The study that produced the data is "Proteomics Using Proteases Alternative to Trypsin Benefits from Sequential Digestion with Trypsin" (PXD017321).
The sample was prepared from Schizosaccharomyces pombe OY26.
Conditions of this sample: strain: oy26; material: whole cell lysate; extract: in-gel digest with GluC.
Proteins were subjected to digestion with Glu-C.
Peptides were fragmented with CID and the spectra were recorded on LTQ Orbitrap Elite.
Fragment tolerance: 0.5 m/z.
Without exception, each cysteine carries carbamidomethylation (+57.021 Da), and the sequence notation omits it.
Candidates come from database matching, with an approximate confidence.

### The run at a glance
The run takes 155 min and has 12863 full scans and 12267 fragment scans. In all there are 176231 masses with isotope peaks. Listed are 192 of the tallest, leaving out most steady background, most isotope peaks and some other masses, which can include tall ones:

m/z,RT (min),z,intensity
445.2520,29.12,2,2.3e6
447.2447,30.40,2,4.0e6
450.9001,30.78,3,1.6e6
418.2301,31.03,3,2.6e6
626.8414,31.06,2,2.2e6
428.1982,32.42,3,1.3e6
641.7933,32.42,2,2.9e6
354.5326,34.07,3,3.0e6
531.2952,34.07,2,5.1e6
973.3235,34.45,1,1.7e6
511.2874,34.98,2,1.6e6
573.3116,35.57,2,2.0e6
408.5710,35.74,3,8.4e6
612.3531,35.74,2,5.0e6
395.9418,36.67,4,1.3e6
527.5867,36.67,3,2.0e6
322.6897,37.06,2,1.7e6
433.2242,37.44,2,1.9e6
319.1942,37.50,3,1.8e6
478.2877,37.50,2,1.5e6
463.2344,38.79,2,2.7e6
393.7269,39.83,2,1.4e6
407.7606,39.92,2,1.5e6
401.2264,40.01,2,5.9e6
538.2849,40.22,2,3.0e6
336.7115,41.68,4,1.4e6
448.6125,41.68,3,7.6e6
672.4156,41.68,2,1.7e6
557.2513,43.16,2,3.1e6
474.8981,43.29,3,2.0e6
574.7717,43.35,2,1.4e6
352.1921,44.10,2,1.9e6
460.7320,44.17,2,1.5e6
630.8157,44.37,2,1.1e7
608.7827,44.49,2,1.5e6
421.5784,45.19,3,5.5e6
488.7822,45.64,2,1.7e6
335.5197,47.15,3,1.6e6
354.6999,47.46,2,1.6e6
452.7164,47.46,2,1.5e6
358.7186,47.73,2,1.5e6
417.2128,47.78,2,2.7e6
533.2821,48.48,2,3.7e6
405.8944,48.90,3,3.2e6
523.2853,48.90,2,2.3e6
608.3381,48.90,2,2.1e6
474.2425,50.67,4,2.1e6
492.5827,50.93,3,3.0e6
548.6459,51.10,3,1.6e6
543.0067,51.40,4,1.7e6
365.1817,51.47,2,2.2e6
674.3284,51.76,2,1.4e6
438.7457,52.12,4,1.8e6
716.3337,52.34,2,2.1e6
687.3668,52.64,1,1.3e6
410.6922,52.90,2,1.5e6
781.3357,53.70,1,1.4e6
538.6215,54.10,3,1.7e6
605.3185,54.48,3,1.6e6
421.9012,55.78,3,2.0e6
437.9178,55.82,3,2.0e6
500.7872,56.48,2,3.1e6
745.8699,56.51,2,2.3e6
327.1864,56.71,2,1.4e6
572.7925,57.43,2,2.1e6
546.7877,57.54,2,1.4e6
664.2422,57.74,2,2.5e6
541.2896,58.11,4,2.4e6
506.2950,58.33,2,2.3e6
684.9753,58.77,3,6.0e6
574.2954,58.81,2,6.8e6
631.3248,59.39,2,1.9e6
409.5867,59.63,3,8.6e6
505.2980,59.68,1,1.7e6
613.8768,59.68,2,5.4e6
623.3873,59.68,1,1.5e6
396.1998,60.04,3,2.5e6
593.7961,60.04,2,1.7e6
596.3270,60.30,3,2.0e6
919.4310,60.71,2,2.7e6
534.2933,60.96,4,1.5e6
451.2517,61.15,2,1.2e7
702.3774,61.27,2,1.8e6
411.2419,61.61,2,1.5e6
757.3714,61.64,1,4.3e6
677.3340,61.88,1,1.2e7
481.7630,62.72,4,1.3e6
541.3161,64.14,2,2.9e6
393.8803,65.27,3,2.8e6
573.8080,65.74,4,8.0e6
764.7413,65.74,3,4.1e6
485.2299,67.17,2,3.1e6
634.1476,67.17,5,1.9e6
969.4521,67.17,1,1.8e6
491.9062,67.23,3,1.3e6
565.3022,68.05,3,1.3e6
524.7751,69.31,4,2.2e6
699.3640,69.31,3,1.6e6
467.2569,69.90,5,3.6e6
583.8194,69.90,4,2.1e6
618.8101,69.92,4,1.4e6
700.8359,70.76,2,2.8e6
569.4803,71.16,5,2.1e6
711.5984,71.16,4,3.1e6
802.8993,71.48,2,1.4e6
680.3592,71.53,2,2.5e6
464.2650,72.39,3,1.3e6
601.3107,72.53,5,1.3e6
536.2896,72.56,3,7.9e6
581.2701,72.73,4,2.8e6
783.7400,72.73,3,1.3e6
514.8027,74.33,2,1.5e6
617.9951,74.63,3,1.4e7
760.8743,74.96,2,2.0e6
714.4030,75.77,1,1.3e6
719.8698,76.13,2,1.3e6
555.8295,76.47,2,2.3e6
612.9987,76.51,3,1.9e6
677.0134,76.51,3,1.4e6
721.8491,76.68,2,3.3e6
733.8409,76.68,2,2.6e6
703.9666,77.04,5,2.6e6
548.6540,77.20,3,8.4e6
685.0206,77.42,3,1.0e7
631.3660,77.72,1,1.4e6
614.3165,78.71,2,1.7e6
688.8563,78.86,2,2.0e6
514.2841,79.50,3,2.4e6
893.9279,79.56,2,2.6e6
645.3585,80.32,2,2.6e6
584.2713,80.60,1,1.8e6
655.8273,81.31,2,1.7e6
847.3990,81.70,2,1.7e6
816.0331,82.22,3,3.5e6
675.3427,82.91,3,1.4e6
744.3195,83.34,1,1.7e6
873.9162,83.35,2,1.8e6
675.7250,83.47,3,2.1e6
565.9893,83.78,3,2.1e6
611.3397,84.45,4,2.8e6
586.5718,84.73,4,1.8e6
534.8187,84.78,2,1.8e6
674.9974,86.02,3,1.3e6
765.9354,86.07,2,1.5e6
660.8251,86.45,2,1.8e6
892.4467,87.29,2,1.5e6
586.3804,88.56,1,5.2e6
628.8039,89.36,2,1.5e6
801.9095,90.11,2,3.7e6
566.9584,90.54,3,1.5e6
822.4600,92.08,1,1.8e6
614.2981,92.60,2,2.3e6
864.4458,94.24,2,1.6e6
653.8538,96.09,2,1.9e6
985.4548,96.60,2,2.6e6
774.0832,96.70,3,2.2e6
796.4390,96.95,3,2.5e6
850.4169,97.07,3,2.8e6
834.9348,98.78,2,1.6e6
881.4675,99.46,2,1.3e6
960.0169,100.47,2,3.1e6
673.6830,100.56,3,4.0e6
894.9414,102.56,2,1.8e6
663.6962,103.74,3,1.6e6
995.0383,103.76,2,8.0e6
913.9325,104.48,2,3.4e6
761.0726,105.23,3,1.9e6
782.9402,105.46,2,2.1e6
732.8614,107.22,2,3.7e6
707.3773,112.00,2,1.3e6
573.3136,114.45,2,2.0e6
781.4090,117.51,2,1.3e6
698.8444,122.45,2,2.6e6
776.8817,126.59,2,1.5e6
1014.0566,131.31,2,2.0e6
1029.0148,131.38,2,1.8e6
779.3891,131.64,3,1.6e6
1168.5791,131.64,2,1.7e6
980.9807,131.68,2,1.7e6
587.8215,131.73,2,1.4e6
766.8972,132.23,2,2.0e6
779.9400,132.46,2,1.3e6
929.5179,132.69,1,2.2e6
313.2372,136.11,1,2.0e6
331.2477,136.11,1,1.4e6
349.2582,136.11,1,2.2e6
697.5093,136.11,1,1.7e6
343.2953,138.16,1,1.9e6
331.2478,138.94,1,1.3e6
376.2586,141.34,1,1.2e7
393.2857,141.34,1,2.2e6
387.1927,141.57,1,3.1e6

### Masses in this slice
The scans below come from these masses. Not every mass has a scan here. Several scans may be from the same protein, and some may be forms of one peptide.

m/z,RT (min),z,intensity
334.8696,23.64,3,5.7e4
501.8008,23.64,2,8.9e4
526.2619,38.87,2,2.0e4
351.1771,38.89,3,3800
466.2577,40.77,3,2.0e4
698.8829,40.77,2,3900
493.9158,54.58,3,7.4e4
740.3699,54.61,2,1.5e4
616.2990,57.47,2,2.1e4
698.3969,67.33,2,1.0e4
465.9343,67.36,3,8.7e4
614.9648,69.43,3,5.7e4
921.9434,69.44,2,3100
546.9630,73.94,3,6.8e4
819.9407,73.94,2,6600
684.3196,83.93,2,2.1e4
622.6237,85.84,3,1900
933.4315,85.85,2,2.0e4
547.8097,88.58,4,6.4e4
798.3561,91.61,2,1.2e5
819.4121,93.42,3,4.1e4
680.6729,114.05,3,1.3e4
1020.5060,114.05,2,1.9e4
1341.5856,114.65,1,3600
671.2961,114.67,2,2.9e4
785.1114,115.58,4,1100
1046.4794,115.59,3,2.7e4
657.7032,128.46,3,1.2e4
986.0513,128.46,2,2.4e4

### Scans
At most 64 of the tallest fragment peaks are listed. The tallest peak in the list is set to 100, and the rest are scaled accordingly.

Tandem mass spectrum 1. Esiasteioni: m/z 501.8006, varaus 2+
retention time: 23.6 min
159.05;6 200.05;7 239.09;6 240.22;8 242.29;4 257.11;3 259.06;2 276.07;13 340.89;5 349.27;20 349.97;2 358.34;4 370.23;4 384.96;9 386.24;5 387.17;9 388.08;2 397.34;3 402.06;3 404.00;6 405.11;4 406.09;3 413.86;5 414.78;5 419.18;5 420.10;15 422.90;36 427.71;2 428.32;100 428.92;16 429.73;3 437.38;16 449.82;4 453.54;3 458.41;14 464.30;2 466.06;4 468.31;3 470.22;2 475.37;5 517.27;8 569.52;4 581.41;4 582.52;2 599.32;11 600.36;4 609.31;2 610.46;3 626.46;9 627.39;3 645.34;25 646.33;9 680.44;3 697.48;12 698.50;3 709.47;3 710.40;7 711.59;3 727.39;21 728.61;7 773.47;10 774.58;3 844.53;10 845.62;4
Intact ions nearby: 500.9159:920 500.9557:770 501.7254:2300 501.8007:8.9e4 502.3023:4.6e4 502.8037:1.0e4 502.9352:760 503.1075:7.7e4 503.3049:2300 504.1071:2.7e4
Ions assigned:
- 276.07: y2
- 517.27: y4
- 645.34: y5
- 773.47: y6
- 844.53: y7
- 422.90: y7++
- 458.41: y8++
- 159.05: b2
- 599.32: b6
- 727.39: b7
- 428.32: b8++
- 386.24: y3-H2O
- 468.31: b5-H2O
- 581.41: b6-H2O
- 709.47: b7-H2O
- 710.40: b7-NH3
- 387.17: y3-NH3 or y6++
- 600.36: b6 13C
- 646.33: y5 13C
- 711.59: b7-NH3 13C
- 774.58: y6 13C
- 845.62: y7 13C
ID: SAAKKLQKE
Conf.: 0.99

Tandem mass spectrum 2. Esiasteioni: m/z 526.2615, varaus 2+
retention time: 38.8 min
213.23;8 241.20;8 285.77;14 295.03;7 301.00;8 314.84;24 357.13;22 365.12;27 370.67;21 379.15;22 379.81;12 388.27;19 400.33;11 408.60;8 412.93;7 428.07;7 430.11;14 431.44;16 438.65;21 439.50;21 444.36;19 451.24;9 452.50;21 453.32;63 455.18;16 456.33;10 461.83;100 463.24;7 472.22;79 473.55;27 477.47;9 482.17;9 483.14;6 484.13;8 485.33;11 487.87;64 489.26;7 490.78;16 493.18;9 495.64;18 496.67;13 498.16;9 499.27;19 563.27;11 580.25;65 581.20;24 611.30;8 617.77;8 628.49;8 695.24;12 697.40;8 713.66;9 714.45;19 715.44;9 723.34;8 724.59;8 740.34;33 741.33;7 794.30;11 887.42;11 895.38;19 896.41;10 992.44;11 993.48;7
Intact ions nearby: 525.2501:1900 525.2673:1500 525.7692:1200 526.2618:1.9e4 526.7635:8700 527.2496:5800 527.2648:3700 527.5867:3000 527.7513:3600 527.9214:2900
Ions assigned:
- 295.03: y2
- 580.25: y4
- 695.24: y5
- 794.30: y6
- 895.38: y7
- 357.13: b3
- 472.22: b4
- 628.49: b5
- 563.27: y4-NH3
- 241.20: b2-NH3
- 455.18: b4-NH3
- 611.30: b5-NH3
- 740.34: b6-NH3
- 887.42: b7-NH3
- 581.20: y4 13C
- 741.33: b6-NH3 13C
- 896.41: y7 13C
ID: RTVDREFE
Conf.: 0.99

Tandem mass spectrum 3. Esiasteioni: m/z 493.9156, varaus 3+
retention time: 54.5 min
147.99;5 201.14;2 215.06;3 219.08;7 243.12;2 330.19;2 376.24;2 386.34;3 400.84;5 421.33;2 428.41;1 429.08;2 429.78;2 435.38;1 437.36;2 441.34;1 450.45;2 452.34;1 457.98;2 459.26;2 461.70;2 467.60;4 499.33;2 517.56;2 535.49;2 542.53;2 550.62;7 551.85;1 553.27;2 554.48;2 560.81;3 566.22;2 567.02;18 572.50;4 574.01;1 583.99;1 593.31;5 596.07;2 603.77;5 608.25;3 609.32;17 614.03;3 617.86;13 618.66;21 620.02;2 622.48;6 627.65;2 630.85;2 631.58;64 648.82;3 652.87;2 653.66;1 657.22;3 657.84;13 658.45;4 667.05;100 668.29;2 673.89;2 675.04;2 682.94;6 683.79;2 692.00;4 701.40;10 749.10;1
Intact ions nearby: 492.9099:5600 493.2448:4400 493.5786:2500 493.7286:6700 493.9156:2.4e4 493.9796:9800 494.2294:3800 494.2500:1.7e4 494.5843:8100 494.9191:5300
Ions assigned:
- 147.99: y1
- 219.08: y2
- 386.34: b4
- 499.33: b5
- 567.02: b11++
- 631.58: b12++
- 609.32: b6-H2O
- 657.84: b13-H2O++
- 667.05: b13++ or y6
ID: AADKLKADYGVEAE
Conf.: 0.99

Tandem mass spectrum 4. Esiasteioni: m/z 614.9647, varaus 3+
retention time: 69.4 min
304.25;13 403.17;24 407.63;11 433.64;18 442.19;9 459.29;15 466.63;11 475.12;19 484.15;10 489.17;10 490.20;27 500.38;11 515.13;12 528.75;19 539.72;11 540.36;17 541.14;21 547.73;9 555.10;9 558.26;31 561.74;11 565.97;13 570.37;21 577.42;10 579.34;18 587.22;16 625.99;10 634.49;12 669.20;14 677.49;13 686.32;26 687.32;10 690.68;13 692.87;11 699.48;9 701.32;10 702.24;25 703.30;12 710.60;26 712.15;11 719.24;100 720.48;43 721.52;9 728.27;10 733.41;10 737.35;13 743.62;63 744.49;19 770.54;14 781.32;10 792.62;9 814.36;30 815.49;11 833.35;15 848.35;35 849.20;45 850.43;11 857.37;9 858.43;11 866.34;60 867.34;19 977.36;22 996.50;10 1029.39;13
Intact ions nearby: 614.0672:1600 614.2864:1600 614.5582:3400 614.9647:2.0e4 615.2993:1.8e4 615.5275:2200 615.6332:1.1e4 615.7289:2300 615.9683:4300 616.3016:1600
Ions assigned:
- 304.25: y2
- 403.17: y3
- 490.20: y4
- 719.24: y6
- 866.34: y7
- 433.64: y7++
- 1029.39: y8
- 515.13: y8++
- 579.34: y9++
- 692.87: y11++
- 558.26: b5
- 686.32: b6
- 814.36: b7
- 407.63: b7++
- 977.36: b8
- 489.17: b8++
- 677.49: b11++
- 770.54: b13++
- 848.35: b14++
- 587.22: y5-NH3
- 702.24: y6-NH3
- 442.19: b4-NH3
- 687.32: b6 13C
- 703.30: y6-NH3 13C
- 815.49: b7 13C
- 867.34: y7 13C
ID: KMAQVQQYFDNSVRE
Conf.: 0.99

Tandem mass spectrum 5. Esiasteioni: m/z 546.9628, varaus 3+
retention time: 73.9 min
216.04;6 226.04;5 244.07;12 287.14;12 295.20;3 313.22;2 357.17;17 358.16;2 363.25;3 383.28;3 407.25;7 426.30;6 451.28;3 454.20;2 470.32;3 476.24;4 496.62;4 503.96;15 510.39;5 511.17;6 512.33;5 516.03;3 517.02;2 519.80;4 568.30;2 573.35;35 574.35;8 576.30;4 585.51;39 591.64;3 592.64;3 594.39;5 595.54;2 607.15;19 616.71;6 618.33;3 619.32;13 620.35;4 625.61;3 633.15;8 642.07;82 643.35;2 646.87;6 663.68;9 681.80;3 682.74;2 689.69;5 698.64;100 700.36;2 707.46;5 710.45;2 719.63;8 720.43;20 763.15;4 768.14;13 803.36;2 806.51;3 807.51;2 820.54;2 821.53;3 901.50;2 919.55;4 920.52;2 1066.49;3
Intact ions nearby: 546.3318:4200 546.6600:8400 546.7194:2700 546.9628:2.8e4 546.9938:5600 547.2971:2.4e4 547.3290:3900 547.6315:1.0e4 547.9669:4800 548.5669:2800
Ions assigned:
- 363.25: y3
- 476.24: y4
- 573.35: y5
- 287.14: y5++
- 720.43: y6
- 821.53: y7
- 503.96: y9++
- 585.51: y10++
- 642.07: y11++
- 698.64: y12++
- 244.07: b2
- 357.17: b3
- 470.32: b4
- 919.55: b8
- 1066.49: b9
- 226.04: b2-H2O
- 901.50: b8-H2O
- 358.16: b3 13C
- 574.35: y5 13C
- 920.52: b8 13C
ID: NEILYGKTFPISKE
Conf.: 0.99

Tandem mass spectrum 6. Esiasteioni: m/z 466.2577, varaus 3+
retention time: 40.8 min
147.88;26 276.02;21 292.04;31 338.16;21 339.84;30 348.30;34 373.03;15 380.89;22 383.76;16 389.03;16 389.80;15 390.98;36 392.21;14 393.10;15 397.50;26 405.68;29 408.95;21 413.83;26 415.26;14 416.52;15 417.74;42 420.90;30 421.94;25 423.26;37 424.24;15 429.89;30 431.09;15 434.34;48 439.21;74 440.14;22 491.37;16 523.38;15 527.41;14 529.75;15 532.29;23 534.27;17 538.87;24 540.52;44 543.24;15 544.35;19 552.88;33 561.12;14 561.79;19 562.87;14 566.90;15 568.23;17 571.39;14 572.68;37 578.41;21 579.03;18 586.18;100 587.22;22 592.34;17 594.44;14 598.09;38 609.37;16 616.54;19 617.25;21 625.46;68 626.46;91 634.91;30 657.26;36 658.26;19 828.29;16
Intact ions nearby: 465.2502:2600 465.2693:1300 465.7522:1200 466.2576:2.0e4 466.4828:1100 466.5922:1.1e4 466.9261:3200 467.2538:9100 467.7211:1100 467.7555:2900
Ions assigned:
- 147.88: y1
- 276.02: y2
- 439.21: y3
- 586.18: y4
- 657.26: y5
- 828.29: y7
- 634.91: y11++
- 626.46: b6
- 625.46: b11++
- 568.23: y4-H2O
- 440.14: y3 13C
- 587.22: y4 13C
- 658.26: y5 13C
ID: KQKAIGNAFYKE
Conf.: 0.99

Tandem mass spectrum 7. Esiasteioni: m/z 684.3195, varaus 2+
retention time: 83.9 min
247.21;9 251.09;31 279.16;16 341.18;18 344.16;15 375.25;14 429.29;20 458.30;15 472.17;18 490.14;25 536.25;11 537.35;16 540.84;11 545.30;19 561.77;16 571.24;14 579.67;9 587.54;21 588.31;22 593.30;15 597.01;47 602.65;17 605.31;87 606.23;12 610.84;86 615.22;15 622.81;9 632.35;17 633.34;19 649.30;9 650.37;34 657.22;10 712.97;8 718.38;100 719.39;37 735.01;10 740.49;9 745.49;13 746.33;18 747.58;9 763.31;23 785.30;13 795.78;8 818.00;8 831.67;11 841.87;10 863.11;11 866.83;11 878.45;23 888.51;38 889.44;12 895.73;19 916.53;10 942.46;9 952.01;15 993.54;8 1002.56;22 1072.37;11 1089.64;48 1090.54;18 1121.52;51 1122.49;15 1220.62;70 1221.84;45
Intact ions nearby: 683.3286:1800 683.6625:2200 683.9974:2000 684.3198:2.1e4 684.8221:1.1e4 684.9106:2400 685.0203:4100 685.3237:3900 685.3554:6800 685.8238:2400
Ions assigned:
- 247.21: y2
- 375.25: y3
- 490.14: y4
- 605.31: y5
- 718.38: y6
- 888.51: y8
- 1002.56: y9
- 1089.64: y10
- 545.30: y10++
- 279.16: b2
- 537.35: b5
- 650.37: b6
- 763.31: b7
- 878.45: b8
- 993.54: b9
- 1121.52: b10
- 1220.62: b11
- 610.84: b11++
- 588.31: y5-NH3
- 632.35: b6-H2O
- 633.34: b6-NH3
- 745.49: b7-H2O
- 746.33: b7-NH3
- 251.09: a2
- 606.23: y5 13C
- 719.39: y6 13C
- 889.44: y8 13C
- 1090.54: y10 13C
- 1122.49: b10 13C
ID: DYSNGLLDDKVE
Conf.: 0.99

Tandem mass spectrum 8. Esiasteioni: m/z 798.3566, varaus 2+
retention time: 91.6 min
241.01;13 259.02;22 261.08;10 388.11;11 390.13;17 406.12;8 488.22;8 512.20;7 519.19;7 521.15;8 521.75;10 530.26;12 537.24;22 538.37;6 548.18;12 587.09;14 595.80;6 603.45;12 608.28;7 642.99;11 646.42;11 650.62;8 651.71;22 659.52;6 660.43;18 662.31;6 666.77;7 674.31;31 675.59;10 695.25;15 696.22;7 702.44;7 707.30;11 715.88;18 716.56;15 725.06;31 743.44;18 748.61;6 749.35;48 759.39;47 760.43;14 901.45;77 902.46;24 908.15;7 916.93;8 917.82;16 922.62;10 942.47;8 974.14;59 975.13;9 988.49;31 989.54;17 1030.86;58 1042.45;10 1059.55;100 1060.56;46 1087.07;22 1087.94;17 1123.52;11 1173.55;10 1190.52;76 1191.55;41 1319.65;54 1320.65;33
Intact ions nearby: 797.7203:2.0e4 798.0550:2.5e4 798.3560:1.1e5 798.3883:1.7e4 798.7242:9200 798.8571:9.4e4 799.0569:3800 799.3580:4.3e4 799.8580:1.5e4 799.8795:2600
Ions assigned:
- 406.12: y3
- 537.24: y4
- 608.28: y5
- 695.25: y6
- 488.22: b4
- 674.31: b6
- 901.45: b8
- 988.49: b9
- 1059.55: b10
- 530.26: b10++
- 1190.52: b11
- 595.80: b11++
- 1319.65: b12
- 660.43: b12++
- 725.06: b13++
- 259.02: y2-H2O
- 388.11: y3-H2O
- 519.19: y4-H2O
- 1042.45: b10-NH3
- 1173.55: b11-NH3
- 646.42: a6
- 538.37: y4 13C
- 696.22: y6 13C
- 902.46: b8 13C
- 989.54: b9 13C
- 1060.56: b10 13C
- 1191.55: b11 13C
- 1320.65: b12 13C
ID: MTVRDALNSAMEEE
Conf.: 0.99

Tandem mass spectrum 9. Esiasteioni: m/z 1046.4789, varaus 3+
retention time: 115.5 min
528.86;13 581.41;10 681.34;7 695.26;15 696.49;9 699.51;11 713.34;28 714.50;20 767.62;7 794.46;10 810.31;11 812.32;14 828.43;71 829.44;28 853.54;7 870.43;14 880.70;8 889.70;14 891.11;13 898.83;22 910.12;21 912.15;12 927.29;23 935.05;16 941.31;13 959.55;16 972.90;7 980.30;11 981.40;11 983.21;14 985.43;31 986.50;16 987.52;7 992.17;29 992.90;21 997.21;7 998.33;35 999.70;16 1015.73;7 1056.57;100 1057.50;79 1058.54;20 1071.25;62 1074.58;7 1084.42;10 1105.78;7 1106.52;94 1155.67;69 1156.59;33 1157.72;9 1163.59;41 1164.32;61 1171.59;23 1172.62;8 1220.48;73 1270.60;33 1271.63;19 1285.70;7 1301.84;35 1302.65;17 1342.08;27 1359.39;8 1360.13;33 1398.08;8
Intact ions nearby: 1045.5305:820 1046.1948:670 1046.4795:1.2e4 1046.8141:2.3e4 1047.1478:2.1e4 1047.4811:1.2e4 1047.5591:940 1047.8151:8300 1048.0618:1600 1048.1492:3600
Ions assigned:
- 828.43: y7
- 959.55: y8
- 1056.57: y9
- 528.86: y9++
- 1270.60: y11
- 972.90: y17++
- 1106.52: y20++
- 1163.59: y21++
- 1220.48: y22++
- 1301.84: y23++
- 1359.39: y24++
- 812.32: b7
- 927.29: b8
- 998.33: b9
- 992.17: b18++
- 1285.70: b23++
- 1398.08: b25++
- 713.34: y6-H2O
- 681.34: b6-H2O
- 794.46: b7-H2O
- 983.21: b18-H2O++
- 898.83: b16++ or y16-H2O++
- 1155.67: y10 or b21++
- 829.44: y7 13C
- 1057.50: y9 13C
- 1271.63: y11 13C
ID: SDAFDYLDAPVERVSMADVPMPYSHPVE
Conf.: 0.99

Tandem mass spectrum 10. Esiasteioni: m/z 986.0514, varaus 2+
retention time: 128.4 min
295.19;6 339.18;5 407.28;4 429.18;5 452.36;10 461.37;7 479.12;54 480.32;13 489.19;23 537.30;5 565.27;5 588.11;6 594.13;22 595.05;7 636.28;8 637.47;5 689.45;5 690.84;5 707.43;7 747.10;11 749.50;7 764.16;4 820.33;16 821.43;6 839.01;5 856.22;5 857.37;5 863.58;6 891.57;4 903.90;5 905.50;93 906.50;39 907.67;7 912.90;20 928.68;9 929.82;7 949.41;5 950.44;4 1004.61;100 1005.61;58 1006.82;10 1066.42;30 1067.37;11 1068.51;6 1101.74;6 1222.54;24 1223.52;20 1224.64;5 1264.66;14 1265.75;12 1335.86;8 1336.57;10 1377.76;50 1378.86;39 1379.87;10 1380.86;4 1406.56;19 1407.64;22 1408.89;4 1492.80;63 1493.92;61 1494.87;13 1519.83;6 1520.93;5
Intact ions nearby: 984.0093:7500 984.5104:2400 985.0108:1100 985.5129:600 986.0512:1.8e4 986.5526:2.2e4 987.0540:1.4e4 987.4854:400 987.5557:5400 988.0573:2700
Ions assigned:
- 295.19: y2
- 479.12: y4
- 594.13: y5
- 707.43: y6
- 1066.42: y9
- 1222.54: y10
- 1406.56: y12
- 1519.83: y13
- 339.18: b3
- 452.36: b4
- 565.27: b5
- 636.28: b6
- 749.50: b7
- 905.50: b8
- 1004.61: b9
- 1101.74: b10
- 1264.66: b11
- 1377.76: b12
- 1492.80: b13
- 747.10: b13++
- 912.90: b16++
- 949.41: y8-H2O
- 537.30: a5
- 595.05: y5 13C
- 906.50: b8 13C
- 1005.61: b9 13C
- 1067.37: y9 13C
- 1223.52: y10 13C
- 1265.75: b11 13C
- 1378.86: b12 13C
- 1493.92: b13 13C
- 1520.93: y13 13C
ID: LPQLIALRVPYLDPSFE
Conf.: 0.99

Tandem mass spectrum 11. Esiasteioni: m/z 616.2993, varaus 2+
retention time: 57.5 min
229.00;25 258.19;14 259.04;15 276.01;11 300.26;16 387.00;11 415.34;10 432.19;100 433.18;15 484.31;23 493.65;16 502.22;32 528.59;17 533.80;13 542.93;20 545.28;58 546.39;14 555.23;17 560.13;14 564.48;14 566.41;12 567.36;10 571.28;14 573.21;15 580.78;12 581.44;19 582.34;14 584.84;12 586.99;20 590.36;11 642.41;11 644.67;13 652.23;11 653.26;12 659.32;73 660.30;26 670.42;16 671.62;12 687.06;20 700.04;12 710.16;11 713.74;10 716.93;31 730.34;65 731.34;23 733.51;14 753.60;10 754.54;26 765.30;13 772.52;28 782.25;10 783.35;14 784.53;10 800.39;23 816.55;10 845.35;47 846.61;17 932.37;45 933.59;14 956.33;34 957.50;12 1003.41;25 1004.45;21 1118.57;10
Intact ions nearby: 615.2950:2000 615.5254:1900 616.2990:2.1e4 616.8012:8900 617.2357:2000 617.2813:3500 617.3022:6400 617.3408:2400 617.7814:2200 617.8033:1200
Ions assigned:
- 276.01: y2
- 432.19: y3
- 545.28: y4
- 659.32: y5
- 730.34: y6
- 845.35: y7
- 932.37: y8
- 1003.41: y9
- 1118.57: y10
- 229.00: b2
- 387.00: b4
- 502.22: b5
- 573.21: b6
- 800.39: b8
- 956.33: b9
- 259.04: y2-NH3
- 555.23: b6-H2O
- 782.25: b8-H2O
- 783.35: b8-NH3
- 433.18: y3 13C
- 546.39: y4 13C
- 660.30: y5 13C
- 731.34: y6 13C
- 957.50: b9 13C
ID: LDASDANLRQE
Conf.: 0.99

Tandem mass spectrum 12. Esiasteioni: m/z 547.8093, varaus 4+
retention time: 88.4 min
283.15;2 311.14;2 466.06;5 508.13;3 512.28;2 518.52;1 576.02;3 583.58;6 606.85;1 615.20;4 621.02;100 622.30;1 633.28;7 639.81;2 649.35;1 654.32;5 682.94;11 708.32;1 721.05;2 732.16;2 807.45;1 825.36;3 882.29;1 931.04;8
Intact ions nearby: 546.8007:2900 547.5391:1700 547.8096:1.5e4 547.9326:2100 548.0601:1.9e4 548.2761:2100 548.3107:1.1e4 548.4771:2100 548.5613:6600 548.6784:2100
Ions assigned:
- 633.28: y11++
- 621.02: y17+++
- 825.36: b9
- 311.14: b4-H2O
ID: AASVPNADVVVAAAKKCLYIK
Conf.: 0.90

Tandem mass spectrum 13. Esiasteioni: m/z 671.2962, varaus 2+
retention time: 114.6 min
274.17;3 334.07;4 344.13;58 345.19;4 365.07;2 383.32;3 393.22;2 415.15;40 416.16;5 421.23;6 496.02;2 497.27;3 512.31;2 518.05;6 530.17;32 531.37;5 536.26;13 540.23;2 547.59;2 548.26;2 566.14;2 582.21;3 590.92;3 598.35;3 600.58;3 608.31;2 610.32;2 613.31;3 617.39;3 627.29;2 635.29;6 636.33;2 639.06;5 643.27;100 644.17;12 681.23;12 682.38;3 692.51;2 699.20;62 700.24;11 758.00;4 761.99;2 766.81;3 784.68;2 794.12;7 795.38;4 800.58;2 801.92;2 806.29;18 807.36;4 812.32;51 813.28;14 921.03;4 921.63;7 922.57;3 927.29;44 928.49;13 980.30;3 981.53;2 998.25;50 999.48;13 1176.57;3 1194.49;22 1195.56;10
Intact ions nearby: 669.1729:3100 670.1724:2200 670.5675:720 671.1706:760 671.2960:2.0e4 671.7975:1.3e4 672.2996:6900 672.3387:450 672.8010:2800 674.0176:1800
Compared with scan 9, the neutral mass is about 1795.84 Da lighter. Recurring here: scan 9's b7, b8 and b9.
Ions assigned:
- 344.13: y3
- 415.15: y4
- 530.17: y5
- 643.27: y6
- 806.29: y7
- 274.17: b3
- 421.23: b4
- 536.26: b5
- 699.20: b6
- 812.32: b7
- 927.29: b8
- 998.25: b9
- 1194.49: b11
- 518.05: b5-H2O
- 681.23: b6-H2O
- 980.30: b9-H2O
- 393.22: a4
- 416.16: y4 13C
- 644.17: y6 13C
- 682.38: b6-H2O 13C
- 700.24: b6 13C
- 807.36: y7 13C
- 813.28: b7 13C
- 928.49: b8 13C
- 1195.56: b11 13C
ID: SDAFDYLDAPVE
Conf.: 0.99

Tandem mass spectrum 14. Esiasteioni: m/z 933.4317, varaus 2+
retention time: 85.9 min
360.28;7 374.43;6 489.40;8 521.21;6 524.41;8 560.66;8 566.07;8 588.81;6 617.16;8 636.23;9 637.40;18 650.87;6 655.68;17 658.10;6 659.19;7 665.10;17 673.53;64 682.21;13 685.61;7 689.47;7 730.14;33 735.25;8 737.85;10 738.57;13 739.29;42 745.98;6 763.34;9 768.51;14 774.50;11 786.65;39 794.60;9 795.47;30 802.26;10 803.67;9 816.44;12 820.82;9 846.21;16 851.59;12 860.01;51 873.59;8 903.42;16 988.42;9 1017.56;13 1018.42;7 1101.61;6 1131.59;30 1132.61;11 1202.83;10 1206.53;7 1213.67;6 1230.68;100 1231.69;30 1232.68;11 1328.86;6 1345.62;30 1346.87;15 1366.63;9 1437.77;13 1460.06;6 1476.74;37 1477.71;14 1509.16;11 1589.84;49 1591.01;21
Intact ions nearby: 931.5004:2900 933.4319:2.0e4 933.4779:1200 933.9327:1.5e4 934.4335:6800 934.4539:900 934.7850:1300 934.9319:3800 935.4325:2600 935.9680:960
Ions assigned:
- 521.21: y4
- 636.23: y5
- 735.25: y6
- 1206.53: y10
- 1366.63: y11
- 1437.77: y12
- 816.44: b7
- 903.42: b8
- 1017.56: b9
- 1131.59: b10
- 1230.68: b11
- 1345.62: b12
- 673.53: b12++
- 1476.74: b13
- 1589.84: b14
- 795.47: b14++
- 860.01: b15++
- 745.98: y13-H2O++
- 1213.67: b11-NH3
- 1018.42: b9 13C
- 1132.61: b10 13C
- 1231.69: b11 13C
- 1477.71: b13 13C
- 1591.01: b14 13C
ID: MLIAACRSNNVDMLEE
Conf.: 0.99

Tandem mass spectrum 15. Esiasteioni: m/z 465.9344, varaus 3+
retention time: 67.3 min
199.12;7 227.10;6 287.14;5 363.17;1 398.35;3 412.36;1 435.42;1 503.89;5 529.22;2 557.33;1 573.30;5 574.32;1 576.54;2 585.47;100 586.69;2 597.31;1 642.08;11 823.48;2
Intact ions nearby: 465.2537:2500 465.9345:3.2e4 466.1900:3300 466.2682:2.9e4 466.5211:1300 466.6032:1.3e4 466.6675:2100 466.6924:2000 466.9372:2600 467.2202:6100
Relative to scan 5, the neutral mass is about 243.09 Da lighter. Recurring here: scan 5's y3, y5, y5++, y9++, y10++ and y11++. Moved by the same mass: that scan's b4 to 227.10 (b2 here), b9 to 823.48 (b7 here).
Ions assigned:
- 363.17: y3
- 573.30: y5
- 287.14: y5++
- 503.89: y9++
- 585.47: y10++
- 642.08: y11++
- 227.10: b2
- 823.48: b7
- 576.54: y10-H2O++
- 199.12: a2
- 574.32: y5 13C
ID: ILYGKTFPISKE
Conf.: 0.90

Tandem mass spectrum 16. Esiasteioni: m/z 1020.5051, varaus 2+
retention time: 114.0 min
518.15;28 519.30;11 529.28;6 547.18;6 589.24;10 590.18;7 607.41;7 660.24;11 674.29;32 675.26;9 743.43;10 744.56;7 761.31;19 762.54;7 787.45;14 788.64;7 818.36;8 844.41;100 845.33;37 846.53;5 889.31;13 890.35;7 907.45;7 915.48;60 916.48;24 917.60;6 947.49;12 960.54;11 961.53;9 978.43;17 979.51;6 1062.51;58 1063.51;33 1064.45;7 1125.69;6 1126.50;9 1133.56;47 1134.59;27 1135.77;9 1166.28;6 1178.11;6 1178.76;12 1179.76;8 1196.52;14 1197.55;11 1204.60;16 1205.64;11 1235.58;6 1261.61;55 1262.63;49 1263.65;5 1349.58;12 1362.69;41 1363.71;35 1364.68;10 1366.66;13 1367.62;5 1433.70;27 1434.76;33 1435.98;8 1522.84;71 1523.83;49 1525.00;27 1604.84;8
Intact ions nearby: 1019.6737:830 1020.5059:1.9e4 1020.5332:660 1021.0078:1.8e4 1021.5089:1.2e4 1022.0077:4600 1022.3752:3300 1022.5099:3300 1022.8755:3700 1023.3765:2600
Ions assigned:
- 518.15: y4
- 674.29: y5
- 787.45: y6
- 844.41: y7
- 915.48: y8
- 1062.51: y9
- 1133.56: y10
- 1204.60: y11
- 1261.61: y12
- 1362.69: y13
- 1433.70: y14
- 607.41: b6
- 907.45: b10
- 978.43: b11
- 1125.69: b12
- 1196.52: b13
- 1366.66: b15
- 1522.84: b16
- 589.24: b6-H2O
- 660.24: b7-H2O
- 761.31: b8-H2O
- 818.36: b9-H2O
- 889.31: b10-H2O
- 960.54: b11-H2O
- 1235.58: b14-H2O
- 519.30: y4 13C
- 675.26: y5 13C
- 788.64: y6 13C
- 845.33: y7 13C
- 890.35: b10-H2O 13C
- 916.48: y8 13C
- 979.51: b11 13C
- 1063.51: y9 13C
- 1134.59: y10 13C
- 1197.55: b13 13C
- 1205.64: y11 13C
- 1262.63: y12 13C
- 1363.71: y13 13C
- 1367.62: b15 13C
- 1523.83: b16 13C
ID: MGFTGLATGAAFAGLRPICE
Conf.: 0.99

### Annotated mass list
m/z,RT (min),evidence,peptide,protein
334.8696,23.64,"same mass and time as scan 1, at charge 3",SAAKKLQKE,hob3
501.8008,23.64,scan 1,SAAKKLQKE,hob3
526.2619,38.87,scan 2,RTVDREFE,hob3
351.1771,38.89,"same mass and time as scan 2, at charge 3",RTVDREFE,hob3
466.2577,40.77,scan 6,KQKAIGNAFYKE,SPBC543.02c
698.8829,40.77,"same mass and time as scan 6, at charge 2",KQKAIGNAFYKE,SPBC543.02c
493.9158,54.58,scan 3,AADKLKADYGVEAE,pdb1
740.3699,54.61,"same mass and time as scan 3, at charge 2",AADKLKADYGVEAE,pdb1
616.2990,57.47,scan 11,LDASDANLRQE,SPBC543.02c
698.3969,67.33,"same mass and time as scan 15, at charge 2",ILYGKTFPISKE,pdb1
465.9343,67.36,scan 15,ILYGKTFPISKE,pdb1
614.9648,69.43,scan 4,KMAQVQQYFDNSVRE,hob3
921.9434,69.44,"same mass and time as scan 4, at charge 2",KMAQVQQYFDNSVRE,hob3
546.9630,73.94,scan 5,NEILYGKTFPISKE,pdb1
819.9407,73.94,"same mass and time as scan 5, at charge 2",NEILYGKTFPISKE,pdb1
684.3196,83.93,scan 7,DYSNGLLDDKVE,hob3
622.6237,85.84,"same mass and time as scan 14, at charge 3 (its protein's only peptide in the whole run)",MLIAACRSNNVDMLEE,SPAC105.02c (rests on one peptide)
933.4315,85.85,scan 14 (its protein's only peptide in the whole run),MLIAACRSNNVDMLEE,SPAC105.02c (rests on one peptide)
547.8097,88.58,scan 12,AASVPNADVVVAAAKKCLYIK,pdb1
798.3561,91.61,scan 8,MTVRDALNSAMEEE,pdb1
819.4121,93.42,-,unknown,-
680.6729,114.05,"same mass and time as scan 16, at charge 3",MGFTGLATGAAFAGLRPICE,pdb1
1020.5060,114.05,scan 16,MGFTGLATGAAFAGLRPICE,pdb1
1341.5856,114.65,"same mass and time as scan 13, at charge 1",SDAFDYLDAPVE,pdb1
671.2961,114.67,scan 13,SDAFDYLDAPVE,pdb1
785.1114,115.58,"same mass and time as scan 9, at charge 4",SDAFDYLDAPVERVSMADVPMPYSHPVE,pdb1
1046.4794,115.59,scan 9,SDAFDYLDAPVERVSMADVPMPYSHPVE,pdb1
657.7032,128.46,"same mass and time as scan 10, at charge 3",LPQLIALRVPYLDPSFE,hob3
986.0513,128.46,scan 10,LPQLIALRVPYLDPSFE,hob3

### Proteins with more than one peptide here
- Scans 1, 2, 4, 7 and 10: 5 peptides of Protein hob3 (hob3, Q9UUM7). These scans cover residues 26-33, 44-52, 188-204 and 220-246 of its 264 residues.
- Scans 3, 5, 8, 9, 12, 13, 15 and 16: 8 peptides of Pyruvate dehydrogenase E1 component subunit beta, mitochondrial (pdb1, Q09171). These scans cover residues 38-51, 95-114, 207-220, 257-270 and 318-366 of its 366 residues.
- Scans 6 and 11: 2 peptides of DnaJ homolog subfamily C member 7 homolog (SPBC543.02c, Q9HGM9). These scans cover residues 25-36 and 324-334 of its 476 residues.